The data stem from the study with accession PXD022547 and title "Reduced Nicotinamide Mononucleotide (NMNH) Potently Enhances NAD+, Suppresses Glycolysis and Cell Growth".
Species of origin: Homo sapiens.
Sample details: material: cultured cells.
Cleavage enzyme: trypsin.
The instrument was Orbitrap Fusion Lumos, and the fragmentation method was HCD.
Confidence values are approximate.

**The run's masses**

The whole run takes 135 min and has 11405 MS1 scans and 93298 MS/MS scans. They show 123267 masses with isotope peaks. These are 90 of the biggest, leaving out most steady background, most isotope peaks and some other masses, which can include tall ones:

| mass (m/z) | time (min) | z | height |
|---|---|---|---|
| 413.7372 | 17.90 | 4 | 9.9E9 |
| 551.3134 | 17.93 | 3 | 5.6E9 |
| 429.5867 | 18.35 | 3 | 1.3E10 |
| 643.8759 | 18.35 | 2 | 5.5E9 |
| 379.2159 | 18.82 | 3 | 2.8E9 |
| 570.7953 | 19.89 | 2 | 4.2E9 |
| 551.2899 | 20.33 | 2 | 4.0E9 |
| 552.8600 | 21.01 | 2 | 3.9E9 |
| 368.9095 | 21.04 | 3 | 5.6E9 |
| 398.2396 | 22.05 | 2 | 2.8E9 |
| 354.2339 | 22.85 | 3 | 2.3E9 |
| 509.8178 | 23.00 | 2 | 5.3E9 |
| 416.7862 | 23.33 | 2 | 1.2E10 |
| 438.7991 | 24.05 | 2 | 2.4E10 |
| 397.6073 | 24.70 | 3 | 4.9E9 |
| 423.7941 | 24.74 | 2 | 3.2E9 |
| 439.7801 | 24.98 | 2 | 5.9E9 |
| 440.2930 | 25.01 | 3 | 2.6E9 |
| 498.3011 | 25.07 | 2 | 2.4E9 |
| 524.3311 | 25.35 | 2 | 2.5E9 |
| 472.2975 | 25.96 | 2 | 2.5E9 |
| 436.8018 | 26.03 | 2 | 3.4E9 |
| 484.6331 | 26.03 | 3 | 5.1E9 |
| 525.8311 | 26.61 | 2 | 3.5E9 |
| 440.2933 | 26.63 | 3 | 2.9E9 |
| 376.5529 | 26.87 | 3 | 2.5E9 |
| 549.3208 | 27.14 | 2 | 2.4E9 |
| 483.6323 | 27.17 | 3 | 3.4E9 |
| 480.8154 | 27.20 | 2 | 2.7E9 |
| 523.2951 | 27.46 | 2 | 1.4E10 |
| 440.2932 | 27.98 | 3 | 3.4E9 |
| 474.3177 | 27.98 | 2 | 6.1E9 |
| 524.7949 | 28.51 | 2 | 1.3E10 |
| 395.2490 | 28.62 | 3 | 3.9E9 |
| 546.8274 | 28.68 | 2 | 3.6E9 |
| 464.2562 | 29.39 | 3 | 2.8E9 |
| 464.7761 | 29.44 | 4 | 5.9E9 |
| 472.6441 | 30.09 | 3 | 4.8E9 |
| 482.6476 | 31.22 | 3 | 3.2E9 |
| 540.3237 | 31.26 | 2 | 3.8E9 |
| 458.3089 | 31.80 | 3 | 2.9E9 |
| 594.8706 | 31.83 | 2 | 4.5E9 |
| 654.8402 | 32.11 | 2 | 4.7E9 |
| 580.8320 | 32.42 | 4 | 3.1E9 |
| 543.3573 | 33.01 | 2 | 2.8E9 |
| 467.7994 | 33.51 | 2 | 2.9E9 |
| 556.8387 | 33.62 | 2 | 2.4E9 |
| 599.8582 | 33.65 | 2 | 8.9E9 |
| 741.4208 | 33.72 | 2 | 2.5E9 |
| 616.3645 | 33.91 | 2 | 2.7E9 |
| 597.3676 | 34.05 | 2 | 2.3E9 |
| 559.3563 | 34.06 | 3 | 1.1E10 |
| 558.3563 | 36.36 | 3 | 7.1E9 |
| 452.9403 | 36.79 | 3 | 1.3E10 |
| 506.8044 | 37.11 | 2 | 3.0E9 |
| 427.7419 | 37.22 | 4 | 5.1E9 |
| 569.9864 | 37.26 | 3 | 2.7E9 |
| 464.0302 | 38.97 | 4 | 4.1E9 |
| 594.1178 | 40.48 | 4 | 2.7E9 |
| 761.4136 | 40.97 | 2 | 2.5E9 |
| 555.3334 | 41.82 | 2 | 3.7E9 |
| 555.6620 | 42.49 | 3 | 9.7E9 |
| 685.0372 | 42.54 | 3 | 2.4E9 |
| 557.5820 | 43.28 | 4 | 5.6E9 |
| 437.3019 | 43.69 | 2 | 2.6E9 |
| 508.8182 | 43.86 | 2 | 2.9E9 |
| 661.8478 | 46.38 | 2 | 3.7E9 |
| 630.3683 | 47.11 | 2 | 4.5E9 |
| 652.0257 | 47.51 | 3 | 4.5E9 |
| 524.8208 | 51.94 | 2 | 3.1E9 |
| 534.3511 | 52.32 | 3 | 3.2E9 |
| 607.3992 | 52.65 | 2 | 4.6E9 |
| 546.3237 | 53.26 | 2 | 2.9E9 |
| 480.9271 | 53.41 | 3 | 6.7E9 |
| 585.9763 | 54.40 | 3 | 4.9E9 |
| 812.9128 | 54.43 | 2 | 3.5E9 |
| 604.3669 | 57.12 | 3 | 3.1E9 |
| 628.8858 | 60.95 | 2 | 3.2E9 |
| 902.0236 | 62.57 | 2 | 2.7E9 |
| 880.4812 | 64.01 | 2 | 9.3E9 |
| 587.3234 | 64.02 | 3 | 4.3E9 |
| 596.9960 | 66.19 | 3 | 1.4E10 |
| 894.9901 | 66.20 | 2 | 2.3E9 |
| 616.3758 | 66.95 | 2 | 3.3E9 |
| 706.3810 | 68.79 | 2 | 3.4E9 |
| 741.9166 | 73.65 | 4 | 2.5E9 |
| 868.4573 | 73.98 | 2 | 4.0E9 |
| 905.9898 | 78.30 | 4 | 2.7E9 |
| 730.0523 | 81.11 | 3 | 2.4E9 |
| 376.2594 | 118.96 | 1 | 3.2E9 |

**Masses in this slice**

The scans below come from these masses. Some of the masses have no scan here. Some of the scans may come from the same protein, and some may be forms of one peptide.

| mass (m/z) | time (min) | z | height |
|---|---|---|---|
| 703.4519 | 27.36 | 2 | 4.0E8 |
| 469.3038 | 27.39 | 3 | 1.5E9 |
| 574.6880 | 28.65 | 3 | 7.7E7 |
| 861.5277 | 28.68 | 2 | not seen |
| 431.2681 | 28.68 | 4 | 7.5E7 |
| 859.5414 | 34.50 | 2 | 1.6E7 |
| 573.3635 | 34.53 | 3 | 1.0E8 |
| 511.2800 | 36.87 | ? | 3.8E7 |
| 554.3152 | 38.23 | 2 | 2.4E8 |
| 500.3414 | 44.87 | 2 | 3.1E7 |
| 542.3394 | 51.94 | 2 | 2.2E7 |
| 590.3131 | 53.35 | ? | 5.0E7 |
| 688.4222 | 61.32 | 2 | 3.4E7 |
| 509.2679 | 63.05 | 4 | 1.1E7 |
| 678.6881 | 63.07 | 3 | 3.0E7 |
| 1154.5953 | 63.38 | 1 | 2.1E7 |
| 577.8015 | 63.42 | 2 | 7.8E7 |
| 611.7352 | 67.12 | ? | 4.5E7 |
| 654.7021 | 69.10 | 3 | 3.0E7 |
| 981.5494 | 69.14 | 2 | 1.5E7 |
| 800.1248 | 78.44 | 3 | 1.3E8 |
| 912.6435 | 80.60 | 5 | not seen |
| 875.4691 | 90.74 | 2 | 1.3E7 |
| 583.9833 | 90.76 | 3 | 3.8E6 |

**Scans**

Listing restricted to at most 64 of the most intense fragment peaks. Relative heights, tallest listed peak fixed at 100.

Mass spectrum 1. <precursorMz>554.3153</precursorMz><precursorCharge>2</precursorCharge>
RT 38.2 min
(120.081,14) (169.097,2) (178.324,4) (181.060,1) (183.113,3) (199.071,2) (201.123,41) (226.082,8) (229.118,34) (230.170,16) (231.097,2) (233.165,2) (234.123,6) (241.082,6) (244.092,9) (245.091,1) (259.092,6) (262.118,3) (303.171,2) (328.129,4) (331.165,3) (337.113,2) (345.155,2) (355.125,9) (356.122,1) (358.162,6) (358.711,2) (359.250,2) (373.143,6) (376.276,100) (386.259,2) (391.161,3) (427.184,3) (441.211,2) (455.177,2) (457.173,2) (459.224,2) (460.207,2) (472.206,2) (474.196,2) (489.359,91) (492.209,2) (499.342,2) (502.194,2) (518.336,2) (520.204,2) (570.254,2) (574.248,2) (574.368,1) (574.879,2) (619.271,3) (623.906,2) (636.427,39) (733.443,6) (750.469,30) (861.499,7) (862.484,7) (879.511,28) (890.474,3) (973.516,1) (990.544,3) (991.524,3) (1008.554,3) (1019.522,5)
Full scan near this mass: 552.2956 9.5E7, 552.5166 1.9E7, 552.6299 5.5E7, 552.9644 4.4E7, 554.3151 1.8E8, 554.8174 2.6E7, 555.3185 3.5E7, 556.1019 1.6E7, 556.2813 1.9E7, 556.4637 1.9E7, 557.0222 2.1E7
Sequences that fit:
* VEENFLK(tmt) | near certain, 99%
Explained peaks: 120.081: imm F, 201.123: a2, 226.082: int(EN-H2O), 229.118: b2, 230.170: whole tag, 231.097: int(EE-CO), 234.123: int(NF-CO), 241.082: int(EE-H2O), 244.092: int(EN), 259.092: int(EE), 262.118: int(NF), 358.162: b3, 359.250: y1-NH3, 376.276: y1, 391.161: int(ENF), 455.177: b4-NH3, 472.206: b4, 489.359: y2, 520.204: int(EENF), 619.271: b5, 636.427: y3, 733.443: y4-NH3, 750.469: y4, 861.499: y5-H2O, 862.484: y5-NH3, 879.511: y5, 990.544: y6-H2O, 991.524: y6-NH3, 1008.554: y6

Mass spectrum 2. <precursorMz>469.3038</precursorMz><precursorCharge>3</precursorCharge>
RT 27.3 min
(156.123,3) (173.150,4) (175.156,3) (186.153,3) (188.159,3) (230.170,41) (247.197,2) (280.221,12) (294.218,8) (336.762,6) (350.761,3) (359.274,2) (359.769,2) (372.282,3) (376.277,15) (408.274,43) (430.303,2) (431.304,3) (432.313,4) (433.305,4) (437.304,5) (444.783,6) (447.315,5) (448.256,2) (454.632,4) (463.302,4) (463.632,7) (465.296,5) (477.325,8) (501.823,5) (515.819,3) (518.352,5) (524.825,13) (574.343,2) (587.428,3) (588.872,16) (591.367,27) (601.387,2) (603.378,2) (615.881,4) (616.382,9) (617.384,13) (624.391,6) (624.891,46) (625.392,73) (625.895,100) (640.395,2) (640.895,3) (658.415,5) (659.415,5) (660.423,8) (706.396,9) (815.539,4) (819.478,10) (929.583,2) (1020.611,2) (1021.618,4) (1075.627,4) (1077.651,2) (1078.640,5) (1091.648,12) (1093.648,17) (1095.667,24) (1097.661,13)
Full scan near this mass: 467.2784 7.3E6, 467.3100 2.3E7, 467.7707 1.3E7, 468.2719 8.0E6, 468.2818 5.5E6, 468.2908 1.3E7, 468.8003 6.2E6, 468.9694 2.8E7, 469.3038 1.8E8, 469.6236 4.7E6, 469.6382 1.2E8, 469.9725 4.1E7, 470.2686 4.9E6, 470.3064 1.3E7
Sequences that fit:
* (tmt)-SVK(tmt)DAAK(tmt) | very likely, 85%
Explained peaks: 230.170: whole tag, 376.277: y1, 444.783: b4^2+, 447.315: y2, 463.302: parent-H2O^3+, 463.632: parent-NH3^3+, 515.819: b6^2+, 518.352: y3

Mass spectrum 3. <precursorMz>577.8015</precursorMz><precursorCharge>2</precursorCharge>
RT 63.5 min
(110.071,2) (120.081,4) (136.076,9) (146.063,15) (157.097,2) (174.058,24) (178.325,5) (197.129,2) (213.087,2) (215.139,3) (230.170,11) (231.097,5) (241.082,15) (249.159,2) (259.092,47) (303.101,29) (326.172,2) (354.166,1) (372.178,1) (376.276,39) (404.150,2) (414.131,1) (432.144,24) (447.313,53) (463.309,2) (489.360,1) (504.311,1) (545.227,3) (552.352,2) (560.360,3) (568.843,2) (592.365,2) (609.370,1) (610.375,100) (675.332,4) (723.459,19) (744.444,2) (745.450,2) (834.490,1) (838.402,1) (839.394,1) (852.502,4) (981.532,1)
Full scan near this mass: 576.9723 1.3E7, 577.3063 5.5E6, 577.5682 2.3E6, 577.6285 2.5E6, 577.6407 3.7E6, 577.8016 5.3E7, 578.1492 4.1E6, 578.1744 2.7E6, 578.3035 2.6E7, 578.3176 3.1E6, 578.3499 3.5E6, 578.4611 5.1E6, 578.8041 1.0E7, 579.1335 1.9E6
Sequences that fit:
* (ac)-MEEIYAK(tmt) | near certain, 99%
Explained peaks: 136.076: imm Y, 146.063: a1, 174.058: b1, 230.170: whole tag, 231.097: int(EE-CO), 241.082: int(EE-H2O), 259.092: int(EE), 303.101: b2, 354.166: int(EEI-H2O), 372.178: int(EEI), 376.276: y1, 404.150: a3, 414.131: b3-H2O, 432.144: b3, 447.313: y2, 545.227: b4, 592.365: y3-H2O, 610.375: y3, 723.459: y4, 834.490: y5-H2O, 852.502: y5

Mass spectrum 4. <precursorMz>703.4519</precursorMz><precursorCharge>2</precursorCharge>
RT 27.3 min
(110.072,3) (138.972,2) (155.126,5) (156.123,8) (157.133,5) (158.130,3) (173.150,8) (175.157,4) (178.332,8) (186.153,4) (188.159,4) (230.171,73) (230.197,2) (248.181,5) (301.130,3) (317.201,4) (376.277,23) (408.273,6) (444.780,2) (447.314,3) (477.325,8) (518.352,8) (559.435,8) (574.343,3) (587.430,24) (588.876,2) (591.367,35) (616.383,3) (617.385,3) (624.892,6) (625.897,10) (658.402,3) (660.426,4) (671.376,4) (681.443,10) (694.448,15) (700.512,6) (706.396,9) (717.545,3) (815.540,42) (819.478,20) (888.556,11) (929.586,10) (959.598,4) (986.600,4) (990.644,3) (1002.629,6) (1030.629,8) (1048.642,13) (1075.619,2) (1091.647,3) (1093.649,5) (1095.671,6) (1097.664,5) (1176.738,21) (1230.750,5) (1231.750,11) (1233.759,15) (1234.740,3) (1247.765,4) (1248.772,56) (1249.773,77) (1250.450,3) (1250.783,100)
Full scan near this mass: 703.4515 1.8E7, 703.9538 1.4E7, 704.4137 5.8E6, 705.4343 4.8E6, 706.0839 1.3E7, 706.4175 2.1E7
Same neutral mass as scan 2, in a different charge state and at about the same time. The peaks in common include that scan's b4^2+, y1, y2 and y3.
Sequences that fit:
* (tmt)-SVK(tmt)DAAK(tmt) | very likely, 90%
Explained peaks: 230.171: whole tag, 317.201: b1, 376.277: y1, 444.780: b4^2+, 447.314: y2, 518.352: y3, 694.448: parent-H2O^2+, 888.556: b4, 959.598: b5, 990.644: y5, 1030.629: b6

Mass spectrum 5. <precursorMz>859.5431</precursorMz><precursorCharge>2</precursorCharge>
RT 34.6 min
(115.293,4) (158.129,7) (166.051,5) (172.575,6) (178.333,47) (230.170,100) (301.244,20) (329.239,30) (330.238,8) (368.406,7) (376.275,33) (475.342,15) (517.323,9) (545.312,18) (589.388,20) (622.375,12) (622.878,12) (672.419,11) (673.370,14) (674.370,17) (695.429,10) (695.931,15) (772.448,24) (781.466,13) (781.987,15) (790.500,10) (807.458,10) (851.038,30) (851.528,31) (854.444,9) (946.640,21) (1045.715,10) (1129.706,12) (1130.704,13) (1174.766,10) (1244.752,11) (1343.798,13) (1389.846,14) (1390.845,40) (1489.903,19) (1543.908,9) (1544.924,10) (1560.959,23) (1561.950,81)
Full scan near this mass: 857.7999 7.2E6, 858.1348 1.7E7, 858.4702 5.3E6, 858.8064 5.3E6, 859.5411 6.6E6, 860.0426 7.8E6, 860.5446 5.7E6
Sequences that fit:
* (tmt)-VSEQVK(tmt)NVK(tmt) | near certain, 99%
Explained peaks: 230.170: whole tag, 301.244: a1, 329.239: b1, 376.275: y1, 475.342: y2, 517.323: a3, 545.312: b3, 589.388: y3, 622.375: b7^2+, 622.878: b7^2+ M+1, 673.370: b4, 695.429: y8^2+, 695.931: y8^2+ M+1, 772.448: b5, 851.038: parent-NH3^2+, 946.640: y4, 1045.715: y5, 1129.706: b6, 1130.704: b6 M+1, 1389.846: y8

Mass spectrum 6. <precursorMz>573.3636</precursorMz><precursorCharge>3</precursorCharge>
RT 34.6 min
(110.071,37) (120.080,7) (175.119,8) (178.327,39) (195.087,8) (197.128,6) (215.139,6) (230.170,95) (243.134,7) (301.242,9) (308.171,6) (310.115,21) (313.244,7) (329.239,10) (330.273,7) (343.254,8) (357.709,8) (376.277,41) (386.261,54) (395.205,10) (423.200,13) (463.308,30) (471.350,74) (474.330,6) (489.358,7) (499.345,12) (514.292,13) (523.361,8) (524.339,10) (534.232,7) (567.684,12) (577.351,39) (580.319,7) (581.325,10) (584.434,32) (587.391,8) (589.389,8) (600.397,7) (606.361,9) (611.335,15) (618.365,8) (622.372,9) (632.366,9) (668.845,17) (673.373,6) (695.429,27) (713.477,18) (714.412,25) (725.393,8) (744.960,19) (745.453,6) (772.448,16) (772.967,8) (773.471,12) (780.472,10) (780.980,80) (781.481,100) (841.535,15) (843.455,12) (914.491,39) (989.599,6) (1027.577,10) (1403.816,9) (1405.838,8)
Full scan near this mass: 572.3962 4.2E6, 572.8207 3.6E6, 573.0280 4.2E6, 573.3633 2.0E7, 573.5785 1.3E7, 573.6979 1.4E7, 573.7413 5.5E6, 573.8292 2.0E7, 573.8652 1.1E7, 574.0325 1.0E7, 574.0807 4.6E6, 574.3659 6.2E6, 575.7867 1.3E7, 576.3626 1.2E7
The same neutral mass as scan 5, at another charge and at about the same time. The peaks in common include scan 5's b1, b4, b5, b7^2+, y1, y3 and y8^2+.
Sequences that fit:
* (tmt)-VSEQVK(tmt)NVK(tmt) | very likely, 90%
Explained peaks: 230.170: whole tag, 301.242: a1, 329.239: b1, 376.277: y1, 523.361: y5^2+, 567.684: parent-NH3^3+, 587.391: y6^2+, 589.389: y3, 622.372: b7^2+, 673.373: b4, 695.429: y8^2+, 772.448: b5

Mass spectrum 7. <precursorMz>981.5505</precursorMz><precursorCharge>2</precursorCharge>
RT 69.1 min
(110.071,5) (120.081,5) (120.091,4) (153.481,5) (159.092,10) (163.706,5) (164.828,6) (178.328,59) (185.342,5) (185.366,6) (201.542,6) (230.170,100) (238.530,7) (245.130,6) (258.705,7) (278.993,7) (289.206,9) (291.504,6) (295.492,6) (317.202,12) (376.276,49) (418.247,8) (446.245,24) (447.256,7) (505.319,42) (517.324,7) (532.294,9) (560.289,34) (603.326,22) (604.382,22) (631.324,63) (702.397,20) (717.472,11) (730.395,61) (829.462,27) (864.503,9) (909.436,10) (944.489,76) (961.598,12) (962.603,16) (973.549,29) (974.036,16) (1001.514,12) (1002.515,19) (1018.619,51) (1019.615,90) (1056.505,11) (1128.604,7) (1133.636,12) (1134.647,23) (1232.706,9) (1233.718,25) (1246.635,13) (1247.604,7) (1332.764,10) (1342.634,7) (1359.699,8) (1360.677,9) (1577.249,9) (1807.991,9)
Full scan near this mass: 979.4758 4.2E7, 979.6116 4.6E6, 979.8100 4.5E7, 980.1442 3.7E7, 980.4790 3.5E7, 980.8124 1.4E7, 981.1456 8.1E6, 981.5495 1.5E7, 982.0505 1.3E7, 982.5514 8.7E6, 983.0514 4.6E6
Sequences that fit:
* (tmt)-SENAVVDGPFLVEK(tmt) | near certain, 99%
Explained peaks: 120.081: imm F, 230.170: whole tag, 245.130: int(PF), 289.206: a1, 317.202: b1, 376.276: y1, 418.247: a2, 446.245: b2, 505.319: y2, 532.294: a3, 560.289: b3, 603.326: a4, 604.382: y3, 631.324: b4, 702.397: a5, 717.472: y4, 730.395: b5, 829.462: b6, 944.489: b7, 961.598: y6, 1001.514: b8, 1018.619: y7, 1133.636: y8, 1232.706: y9

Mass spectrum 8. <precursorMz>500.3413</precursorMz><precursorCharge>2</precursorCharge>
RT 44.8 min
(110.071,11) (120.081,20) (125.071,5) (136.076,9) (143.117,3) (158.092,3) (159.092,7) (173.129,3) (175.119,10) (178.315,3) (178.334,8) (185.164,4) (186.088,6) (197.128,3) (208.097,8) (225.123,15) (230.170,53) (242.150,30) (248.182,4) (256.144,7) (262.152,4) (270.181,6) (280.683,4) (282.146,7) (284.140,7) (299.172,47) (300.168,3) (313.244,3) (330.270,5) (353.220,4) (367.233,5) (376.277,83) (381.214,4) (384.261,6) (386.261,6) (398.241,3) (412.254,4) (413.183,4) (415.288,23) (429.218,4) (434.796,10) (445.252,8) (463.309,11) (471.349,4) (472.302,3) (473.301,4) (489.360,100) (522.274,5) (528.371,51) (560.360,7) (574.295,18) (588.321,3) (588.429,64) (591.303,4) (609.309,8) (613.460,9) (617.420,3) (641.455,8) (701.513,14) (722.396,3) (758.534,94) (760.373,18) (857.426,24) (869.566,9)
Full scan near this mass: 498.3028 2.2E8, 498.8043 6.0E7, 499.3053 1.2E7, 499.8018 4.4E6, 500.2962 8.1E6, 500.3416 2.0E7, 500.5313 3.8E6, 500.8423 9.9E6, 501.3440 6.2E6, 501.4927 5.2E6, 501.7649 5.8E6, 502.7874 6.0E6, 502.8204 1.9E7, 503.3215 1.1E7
Sequences that fit:
* LQGLVLK(tmt) | near certain, 98%
Explained peaks: 158.092: int(QG-CO), 186.088: int(QG), 225.123: b2-NH3, 230.170: whole tag, 242.150: b2, 270.181: int(GLV), 282.146: b3-NH3, 299.172: b3, 376.277: y1, 384.261: a4, 398.241: int(QGLV), 412.254: b4, 471.349: y2-H2O, 489.360: y2, 588.429: y3, 701.513: y4, 758.534: y5, 869.566: y6-NH3

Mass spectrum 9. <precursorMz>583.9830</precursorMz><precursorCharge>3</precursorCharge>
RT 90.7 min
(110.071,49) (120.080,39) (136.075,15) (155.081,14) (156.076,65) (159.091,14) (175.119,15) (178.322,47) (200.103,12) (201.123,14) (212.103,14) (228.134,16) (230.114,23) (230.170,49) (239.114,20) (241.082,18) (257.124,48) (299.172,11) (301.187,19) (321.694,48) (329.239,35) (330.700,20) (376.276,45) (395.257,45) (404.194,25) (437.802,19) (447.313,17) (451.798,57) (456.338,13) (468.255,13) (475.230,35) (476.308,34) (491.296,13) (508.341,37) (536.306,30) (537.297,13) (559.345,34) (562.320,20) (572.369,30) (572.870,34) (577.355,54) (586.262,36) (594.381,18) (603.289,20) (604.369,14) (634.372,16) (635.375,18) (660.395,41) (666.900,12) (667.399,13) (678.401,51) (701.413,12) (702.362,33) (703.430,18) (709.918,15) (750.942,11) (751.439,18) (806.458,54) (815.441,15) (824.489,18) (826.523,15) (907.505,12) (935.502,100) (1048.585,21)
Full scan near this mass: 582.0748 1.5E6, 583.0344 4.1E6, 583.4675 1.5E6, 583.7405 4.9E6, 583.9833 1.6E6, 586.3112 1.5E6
Sequences that fit:
* (tmt)-VFTTQELVQAFTH | near certain, 99%
Explained peaks: 110.071: imm H, 120.080: imm F, 156.076: y1, 200.103: int(QA), 212.103: int(TQ-H2O), 228.134: int(VQ), 230.114: int(TQ), 230.170: whole tag, 239.114: y2-H2O, 257.124: y2, 299.172: int(VQA), 329.239: b1, 404.194: y3, 475.230: y4, 476.308: b2, 559.345: b3-H2O, 577.355: b3, 586.262: y5-NH3, 603.289: y5, 660.395: b4-H2O, 678.401: b4, 702.362: y6, 806.458: b5, 815.441: y7, 907.505: a6, 935.502: b6, 1048.585: b7

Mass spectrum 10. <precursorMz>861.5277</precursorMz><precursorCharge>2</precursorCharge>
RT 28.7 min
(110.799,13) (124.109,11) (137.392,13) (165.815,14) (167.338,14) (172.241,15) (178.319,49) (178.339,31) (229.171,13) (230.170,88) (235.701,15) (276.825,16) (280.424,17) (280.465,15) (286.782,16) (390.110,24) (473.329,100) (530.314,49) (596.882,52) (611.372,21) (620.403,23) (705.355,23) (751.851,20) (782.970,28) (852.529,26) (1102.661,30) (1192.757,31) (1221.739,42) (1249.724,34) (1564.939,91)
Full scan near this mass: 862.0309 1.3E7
Sequences that fit:
* K(tmt)GDK(tmt)TNFPK(tmt) | long shot, 15%
* (tmt)-KGDK(tmt)TNFPK(tmt) | long shot, 10%
The peaks do not settle the modification site.
Explained peaks under the best match: 230.170: whole tag, 473.329: y2, 530.314: b3, 596.882: y6^2+, 620.403: y3, 852.529: parent-H2O^2+, 1102.661: b6, 1192.757: y6, 1221.739: a7, 1249.724: b7

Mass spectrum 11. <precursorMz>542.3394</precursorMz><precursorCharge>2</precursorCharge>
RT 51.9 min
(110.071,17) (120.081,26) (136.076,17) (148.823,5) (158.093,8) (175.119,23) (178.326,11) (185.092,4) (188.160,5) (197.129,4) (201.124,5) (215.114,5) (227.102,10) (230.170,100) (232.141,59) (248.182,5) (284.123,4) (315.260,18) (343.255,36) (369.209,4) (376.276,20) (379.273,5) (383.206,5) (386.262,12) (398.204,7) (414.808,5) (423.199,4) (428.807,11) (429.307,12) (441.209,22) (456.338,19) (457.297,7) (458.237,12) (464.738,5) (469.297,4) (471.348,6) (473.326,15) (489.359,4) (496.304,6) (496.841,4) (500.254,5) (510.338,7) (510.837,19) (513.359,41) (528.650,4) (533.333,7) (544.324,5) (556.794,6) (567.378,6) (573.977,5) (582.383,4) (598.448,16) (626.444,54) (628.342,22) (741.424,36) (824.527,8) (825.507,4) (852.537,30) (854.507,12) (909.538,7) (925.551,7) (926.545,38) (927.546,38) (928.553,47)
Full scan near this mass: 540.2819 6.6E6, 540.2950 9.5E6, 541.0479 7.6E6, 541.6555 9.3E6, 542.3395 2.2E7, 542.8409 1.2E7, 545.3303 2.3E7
Sequences that fit:
* (tmt)-LIGLPEGR | near certain, 99%
Explained peaks: 158.093: y1-NH3, 175.119: y1, 215.114: y2-NH3, 227.102: int(PE), 230.170: whole tag, 232.141: y2, 284.123: int(PEG), 315.260: a1, 343.255: b1, 441.209: y4-NH3, 456.338: b2, 458.237: y4, 513.359: b3, 533.333: parent-H2O^2+, 598.448: a4, 626.444: b4, 628.342: y6, 741.424: y7, 852.537: b6

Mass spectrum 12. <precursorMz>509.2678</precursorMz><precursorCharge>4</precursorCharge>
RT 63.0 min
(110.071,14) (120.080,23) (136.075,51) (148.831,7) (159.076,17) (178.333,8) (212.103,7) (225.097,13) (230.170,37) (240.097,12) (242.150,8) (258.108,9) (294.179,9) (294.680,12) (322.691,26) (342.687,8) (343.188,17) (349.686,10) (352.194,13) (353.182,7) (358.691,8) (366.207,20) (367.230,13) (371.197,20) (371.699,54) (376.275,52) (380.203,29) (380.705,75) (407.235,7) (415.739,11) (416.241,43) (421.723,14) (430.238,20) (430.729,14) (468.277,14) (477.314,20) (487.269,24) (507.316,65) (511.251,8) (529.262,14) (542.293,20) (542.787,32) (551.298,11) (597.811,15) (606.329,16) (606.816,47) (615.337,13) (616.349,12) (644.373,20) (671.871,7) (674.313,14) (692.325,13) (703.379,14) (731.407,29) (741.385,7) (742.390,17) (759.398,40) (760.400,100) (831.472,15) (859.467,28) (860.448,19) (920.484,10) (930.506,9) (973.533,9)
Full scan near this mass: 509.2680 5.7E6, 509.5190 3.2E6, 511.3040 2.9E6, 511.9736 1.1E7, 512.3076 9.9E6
Sequences that fit:
* LGTQEYLQQLESHMK(tmt) | near certain, 99%
Explained peaks: 110.071: imm H, 136.075: imm Y, 159.076: int(GT), 225.097: int(SH), 230.170: whole tag, 240.097: int(QE-H2O), 242.150: int(LQ), 258.108: int(QE), 322.691: y3^2+, 366.207: y4^2+, 376.275: y1, 421.723: y5-H2O^2+, 430.729: y5^2+, 487.269: y6^2+, 507.316: y2, 511.251: b5-H2O, 529.262: b5, 542.293: y7-H2O^2+, 542.787: y7-NH3^2+, 551.298: y7^2+, 606.329: y8-H2O^2+, 606.816: y8-NH3^2+, 644.373: y3, 671.871: y9^2+, 674.313: b6-H2O, 692.325: b6, 731.407: y4, 860.448: y5, 973.533: y6

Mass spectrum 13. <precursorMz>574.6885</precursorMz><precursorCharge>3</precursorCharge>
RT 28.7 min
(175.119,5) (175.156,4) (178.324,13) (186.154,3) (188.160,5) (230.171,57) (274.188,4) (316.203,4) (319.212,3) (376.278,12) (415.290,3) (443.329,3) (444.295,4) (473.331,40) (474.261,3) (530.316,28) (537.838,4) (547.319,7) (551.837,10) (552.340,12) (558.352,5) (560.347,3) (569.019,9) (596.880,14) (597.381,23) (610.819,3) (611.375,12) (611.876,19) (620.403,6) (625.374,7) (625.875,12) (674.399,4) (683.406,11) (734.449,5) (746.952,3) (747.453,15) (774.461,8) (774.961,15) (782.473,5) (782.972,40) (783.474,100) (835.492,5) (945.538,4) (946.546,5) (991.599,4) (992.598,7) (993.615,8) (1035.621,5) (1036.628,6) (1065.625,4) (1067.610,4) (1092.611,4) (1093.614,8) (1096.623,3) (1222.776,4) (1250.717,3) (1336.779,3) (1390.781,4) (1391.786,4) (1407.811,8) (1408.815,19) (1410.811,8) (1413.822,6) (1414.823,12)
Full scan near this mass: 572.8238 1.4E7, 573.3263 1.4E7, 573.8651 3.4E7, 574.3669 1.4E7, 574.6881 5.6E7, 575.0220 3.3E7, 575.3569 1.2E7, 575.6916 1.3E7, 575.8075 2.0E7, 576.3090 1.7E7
Sequences that fit:
* K(tmt)GDK(tmt)TNFPK(tmt) | likely, 75%
* (tmt)-KGDK(tmt)TNFPK(tmt) | long shot, 20%
The peaks do not settle the modification site.
Explained peaks under the best match: 230.171: whole tag, 376.278: y1, 415.290: b2, 444.295: b4^2+, 473.331: y2, 530.316: b3, 551.837: b6^2+, 552.340: b6^2+ M+1, 569.019: parent-NH3^3+, 596.880: y6^2+, 620.403: y3, 625.374: b7^2+, 734.449: y4, 835.492: y5

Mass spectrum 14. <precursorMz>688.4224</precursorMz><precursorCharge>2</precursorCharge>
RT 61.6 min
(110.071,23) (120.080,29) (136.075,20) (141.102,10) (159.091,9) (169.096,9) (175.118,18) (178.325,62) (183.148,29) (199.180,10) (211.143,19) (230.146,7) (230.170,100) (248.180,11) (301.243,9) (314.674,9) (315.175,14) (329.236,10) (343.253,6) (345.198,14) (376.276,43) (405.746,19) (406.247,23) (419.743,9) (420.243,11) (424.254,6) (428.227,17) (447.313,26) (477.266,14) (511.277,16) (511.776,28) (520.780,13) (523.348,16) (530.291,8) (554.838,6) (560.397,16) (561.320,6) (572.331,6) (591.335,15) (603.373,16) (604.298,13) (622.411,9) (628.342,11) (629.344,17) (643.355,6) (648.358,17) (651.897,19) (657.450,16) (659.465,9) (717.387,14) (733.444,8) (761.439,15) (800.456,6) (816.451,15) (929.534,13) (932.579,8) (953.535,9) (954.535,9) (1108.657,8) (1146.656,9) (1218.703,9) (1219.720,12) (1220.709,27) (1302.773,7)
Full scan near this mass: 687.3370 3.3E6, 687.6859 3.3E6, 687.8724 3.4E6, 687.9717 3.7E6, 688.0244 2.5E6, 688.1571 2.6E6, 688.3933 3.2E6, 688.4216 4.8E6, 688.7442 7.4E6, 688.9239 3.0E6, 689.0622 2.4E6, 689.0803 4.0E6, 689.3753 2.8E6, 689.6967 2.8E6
Sequences that fit:
* (tmt)-DVC(cam)IVLAK(tmt) | near certain, 99%
Explained peaks: 230.170: whole tag, 345.198: b1, 376.276: y1, 447.313: y2, 560.397: y3, 604.298: b3, 659.465: y4, 717.387: b4, 816.451: b5, 929.534: b6, 932.579: y6

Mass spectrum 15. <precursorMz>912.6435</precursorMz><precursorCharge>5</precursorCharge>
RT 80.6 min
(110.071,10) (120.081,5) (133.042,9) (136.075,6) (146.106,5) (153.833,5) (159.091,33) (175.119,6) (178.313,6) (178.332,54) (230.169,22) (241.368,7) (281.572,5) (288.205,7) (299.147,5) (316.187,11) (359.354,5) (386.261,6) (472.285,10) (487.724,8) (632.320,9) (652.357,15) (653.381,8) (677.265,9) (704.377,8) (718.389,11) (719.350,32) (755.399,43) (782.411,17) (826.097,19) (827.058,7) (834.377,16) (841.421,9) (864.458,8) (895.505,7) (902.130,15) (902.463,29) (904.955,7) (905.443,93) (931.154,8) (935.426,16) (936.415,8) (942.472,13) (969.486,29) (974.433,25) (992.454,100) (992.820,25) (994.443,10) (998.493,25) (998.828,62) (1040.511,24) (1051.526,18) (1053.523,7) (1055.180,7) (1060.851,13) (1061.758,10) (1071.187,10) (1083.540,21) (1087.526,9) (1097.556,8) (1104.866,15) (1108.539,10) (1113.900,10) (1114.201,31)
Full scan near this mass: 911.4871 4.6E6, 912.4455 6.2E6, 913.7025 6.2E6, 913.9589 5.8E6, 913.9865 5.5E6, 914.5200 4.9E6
Sequences that fit:
* (tmt)-GTQTAK(tmt)EEMEMDPK(tmt)PDLDSDSWC(cam)LLGTDSC(cam)RPSL at M+2 | very likely, 90%
Explained peaks: 133.042: imm C(cam), 159.091: imm W, 230.169: whole tag, 316.187: y3, 472.285: y4, 487.724: y9-H2O^2+, 632.320: y5, 719.350: y6, 755.399: b14^3+, 782.411: b10^2+, 826.097: b16^3+, 834.377: y7, 895.505: int(PK(tmt)PDLD), 902.130: b18^3+, 902.463: b18^3+ M+1, 905.443: b12^2+, 931.154: b19^3+, 935.426: y8, 969.486: b20^3+, 974.433: y9-H2O, 992.454: y9, 998.493: b21^3+, 998.828: b21^3+ M+1, 1087.526: y10-H2O

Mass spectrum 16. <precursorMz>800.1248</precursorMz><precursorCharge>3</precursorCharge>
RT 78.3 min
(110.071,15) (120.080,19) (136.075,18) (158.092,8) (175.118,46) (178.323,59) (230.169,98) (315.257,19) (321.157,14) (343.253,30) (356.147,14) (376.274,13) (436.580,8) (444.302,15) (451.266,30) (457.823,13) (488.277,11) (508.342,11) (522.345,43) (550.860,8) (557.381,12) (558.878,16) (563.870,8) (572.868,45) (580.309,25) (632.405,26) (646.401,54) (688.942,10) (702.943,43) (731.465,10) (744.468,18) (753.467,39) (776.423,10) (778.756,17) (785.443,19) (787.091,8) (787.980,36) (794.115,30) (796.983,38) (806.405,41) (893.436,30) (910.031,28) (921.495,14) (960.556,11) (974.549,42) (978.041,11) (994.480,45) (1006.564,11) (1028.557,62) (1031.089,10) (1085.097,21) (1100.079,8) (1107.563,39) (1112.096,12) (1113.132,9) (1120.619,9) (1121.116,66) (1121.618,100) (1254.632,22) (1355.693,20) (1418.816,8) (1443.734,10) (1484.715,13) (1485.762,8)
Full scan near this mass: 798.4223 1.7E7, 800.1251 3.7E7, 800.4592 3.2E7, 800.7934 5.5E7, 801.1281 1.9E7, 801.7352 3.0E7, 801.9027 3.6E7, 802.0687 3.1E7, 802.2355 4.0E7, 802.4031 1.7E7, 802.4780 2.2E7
Sequences that fit:
* (tmt)-ITLK(tmt)ETFLTSPEELYR | near certain, 99%
Explained peaks: 120.080: imm F, 136.075: imm Y, 158.092: y1-NH3, 175.118: y1, 230.169: whole tag, 315.257: a1, 321.157: y2-NH3, 343.253: b1, 356.147: int(PEE), 444.302: b2, 451.266: y3, 457.823: b4^2+, 522.345: b5^2+, 557.381: b3, 563.870: b6-H2O^2+, 572.868: b6^2+, 580.309: y4, 646.401: b7^2+, 702.943: b8^2+, 744.468: b9-H2O^2+, 753.467: b9^2+, 787.980: b10-H2O^2+, 794.115: parent-H2O^3+, 796.983: b10^2+, 806.405: y6, 893.436: y7, 910.031: b12^2+, 921.495: y13^2+, 974.549: b13^2+, 978.041: y14^2+, 994.480: y8, 1028.557: y15^2+, 1031.089: b14^2+, 1107.563: y9, 1254.632: y10, 1355.693: y11, 1484.715: y12

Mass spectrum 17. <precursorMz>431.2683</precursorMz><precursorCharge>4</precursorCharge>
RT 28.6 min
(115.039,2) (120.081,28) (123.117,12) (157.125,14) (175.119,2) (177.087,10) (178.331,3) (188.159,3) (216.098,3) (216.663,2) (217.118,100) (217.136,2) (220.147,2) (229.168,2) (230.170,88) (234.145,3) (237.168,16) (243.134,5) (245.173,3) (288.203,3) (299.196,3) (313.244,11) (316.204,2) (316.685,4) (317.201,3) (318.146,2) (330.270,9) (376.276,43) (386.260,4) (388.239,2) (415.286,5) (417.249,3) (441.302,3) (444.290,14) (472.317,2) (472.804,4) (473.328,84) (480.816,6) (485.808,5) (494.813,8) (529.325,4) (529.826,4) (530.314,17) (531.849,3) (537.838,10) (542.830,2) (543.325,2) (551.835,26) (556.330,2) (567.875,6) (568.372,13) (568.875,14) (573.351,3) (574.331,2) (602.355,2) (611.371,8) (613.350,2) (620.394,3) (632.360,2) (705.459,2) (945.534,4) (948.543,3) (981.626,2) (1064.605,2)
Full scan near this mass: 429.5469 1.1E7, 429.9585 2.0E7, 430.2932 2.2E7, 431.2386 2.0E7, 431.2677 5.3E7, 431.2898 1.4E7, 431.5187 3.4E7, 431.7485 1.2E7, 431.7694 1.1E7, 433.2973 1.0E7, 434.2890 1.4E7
Sequences that fit:
* K(tmt)GDK(tmt)TNFPK(tmt) | likely, 70%
* (tmt)-KGDK(tmt)TNFPK(tmt) | long shot, 25%
The peaks do not settle the modification site.
Explained peaks under the best match: 120.081: imm F, 216.098: int(TN), 230.170: whole tag, 237.168: y2^2+, 330.270: a1, 376.276: y1, 415.286: b2, 417.249: b7^3+, 444.290: b4^2+, 473.328: y2, 485.808: b5-H2O^2+, 494.813: b5^2+, 530.314: b3, 542.830: b6-H2O^2+, 543.325: b6-NH3^2+, 551.835: b6^2+, 620.394: y3

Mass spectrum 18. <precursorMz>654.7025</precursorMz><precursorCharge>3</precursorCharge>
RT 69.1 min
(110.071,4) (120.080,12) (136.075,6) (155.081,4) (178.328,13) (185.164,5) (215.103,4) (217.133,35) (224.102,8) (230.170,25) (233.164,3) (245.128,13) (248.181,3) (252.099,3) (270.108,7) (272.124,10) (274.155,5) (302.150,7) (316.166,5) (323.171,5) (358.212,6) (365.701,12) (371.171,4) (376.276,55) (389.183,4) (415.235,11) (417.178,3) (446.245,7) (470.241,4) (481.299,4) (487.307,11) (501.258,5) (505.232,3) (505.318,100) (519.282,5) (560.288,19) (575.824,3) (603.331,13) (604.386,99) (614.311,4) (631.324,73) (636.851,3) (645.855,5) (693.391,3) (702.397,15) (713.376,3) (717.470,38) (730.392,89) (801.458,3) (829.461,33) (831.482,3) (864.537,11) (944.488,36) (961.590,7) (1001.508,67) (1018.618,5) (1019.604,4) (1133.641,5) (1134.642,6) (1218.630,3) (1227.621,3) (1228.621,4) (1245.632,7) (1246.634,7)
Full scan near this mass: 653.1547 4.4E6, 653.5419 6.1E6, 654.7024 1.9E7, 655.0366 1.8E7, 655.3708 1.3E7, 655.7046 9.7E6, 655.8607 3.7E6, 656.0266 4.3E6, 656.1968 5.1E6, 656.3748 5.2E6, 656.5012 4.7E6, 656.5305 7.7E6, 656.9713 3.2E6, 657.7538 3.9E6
Same neutral mass as scan 7, in a different charge state and at about the same time. The peaks in common include that scan's b8, y1, y2, y3, y4, y6, y7 and y8.
Sequences that fit:
* (tmt)-SENAVVDGPFLVEK(tmt) | near certain, 99%
Explained peaks: 120.080: imm F, 155.081: int(GP), 215.103: int(VD), 217.133: int(PF-CO), 230.170: whole tag, 245.128: int(PF), 270.108: int(DGP), 272.124: int(VDG), 302.150: int(GPF), 358.212: int(PFL), 376.276: y1, 415.235: int(GPFL), 417.178: int(DGPF), 446.245: b2, 481.299: y6^2+, 487.307: y2-H2O, 505.318: y2, 560.288: b3, 603.331: a4, 604.386: y3, 631.324: b4, 693.391: y11-NH3^2+, 702.397: a5, 717.470: y4, 730.392: b5, 829.461: b6, 864.537: y5, 944.488: b7, 961.590: y6, 1001.508: b8, 1018.618: y7, 1133.641: y8, 1134.642: y8 M+1, 1227.621: b10-H2O, 1228.621: b10-H2O M+1, 1245.632: b10, 1246.634: b10 M+1

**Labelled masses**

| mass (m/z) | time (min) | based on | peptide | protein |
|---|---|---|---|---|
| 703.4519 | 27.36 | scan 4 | (tmt)-SVK(tmt)DAAK(tmt) | CHMP3 |
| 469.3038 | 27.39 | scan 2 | (tmt)-SVK(tmt)DAAK(tmt) | CHMP3 |
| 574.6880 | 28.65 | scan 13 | K(tmt)GDK(tmt)TNFPK(tmt) (site uncertain) | FKBP3 |
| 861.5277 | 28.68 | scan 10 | K(tmt)GDK(tmt)TNFPK(tmt) (only a guess) | FKBP3, if the peptide is right |
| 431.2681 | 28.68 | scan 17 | K(tmt)GDK(tmt)TNFPK(tmt) (site uncertain) | FKBP3 |
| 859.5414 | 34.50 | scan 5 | (tmt)-VSEQVK(tmt)NVK(tmt) | FKBP3 |
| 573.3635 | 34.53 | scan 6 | (tmt)-VSEQVK(tmt)NVK(tmt) | FKBP3 |
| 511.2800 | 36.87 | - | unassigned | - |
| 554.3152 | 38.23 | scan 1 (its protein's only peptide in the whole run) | VEENFLK(tmt) | CCDC47 (rests on one peptide) |
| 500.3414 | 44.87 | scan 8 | LQGLVLK(tmt) | NEK9 |
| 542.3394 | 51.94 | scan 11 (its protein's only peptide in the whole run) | (tmt)-LIGLPEGR | HERC1 (rests on one peptide) |
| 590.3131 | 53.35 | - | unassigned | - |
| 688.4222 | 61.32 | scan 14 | (tmt)-DVC(cam)IVLAK(tmt) | CHMP3 |
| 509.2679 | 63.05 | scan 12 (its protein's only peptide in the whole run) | LGTQEYLQQLESHMK(tmt) | EDC4 (rests on one peptide) |
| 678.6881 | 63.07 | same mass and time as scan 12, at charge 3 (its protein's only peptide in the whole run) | LGTQEYLQQLESHMK(tmt) | EDC4 (rests on one peptide) |
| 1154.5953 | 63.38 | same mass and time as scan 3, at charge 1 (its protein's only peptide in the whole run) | (ac)-MEEIYAK(tmt) | NUP43 (rests on one peptide) |
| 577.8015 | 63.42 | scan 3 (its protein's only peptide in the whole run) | (ac)-MEEIYAK(tmt) | NUP43 (rests on one peptide) |
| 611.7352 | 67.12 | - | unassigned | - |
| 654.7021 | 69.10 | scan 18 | (tmt)-SENAVVDGPFLVEK(tmt) | NHLRC2 |
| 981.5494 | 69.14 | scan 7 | (tmt)-SENAVVDGPFLVEK(tmt) | NHLRC2 |
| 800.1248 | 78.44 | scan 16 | (tmt)-ITLK(tmt)ETFLTSPEELYR | AHSA1 |
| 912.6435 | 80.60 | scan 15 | (tmt)-GTQTAK(tmt)EEMEMDPK(tmt)PDLDSDSWC(cam)LLGTDSC(cam)RPSL at M+2 | NEK9 |
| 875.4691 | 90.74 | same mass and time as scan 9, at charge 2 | (tmt)-VFTTQELVQAFTH | AHSA1 |
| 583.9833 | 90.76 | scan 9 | (tmt)-VFTTQELVQAFTH | AHSA1 |

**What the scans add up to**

- Scans 2, 4 and 14: 2 peptides of Charged multivesicular body protein 3 (CHMP3, Q9Y3E7). These scans cover residues 47-53 and 58-65 of its 222 residues.
- Scans 5, 6, 13 and 17: 2 peptides of Peptidyl-prolyl cis-trans isomerase FKBP3 (FKBP3, Q00688). These scans cover residues 81-89 and 118-126 of its 224 residues. Scan 10 may belong here too.
- Scans 8 and 15: 2 peptides of Serine/threonine-protein kinase Nek9 (NEK9, Q8TD19). These scans cover residues 902-908 and 946-979 of its 979 residues.
- Scans 9 and 16: 2 peptides of Activator of 90 kDa heat shock protein ATPase homolog 1 (AHSA1, O95433). These scans cover residues 209-237 of its 338 residues.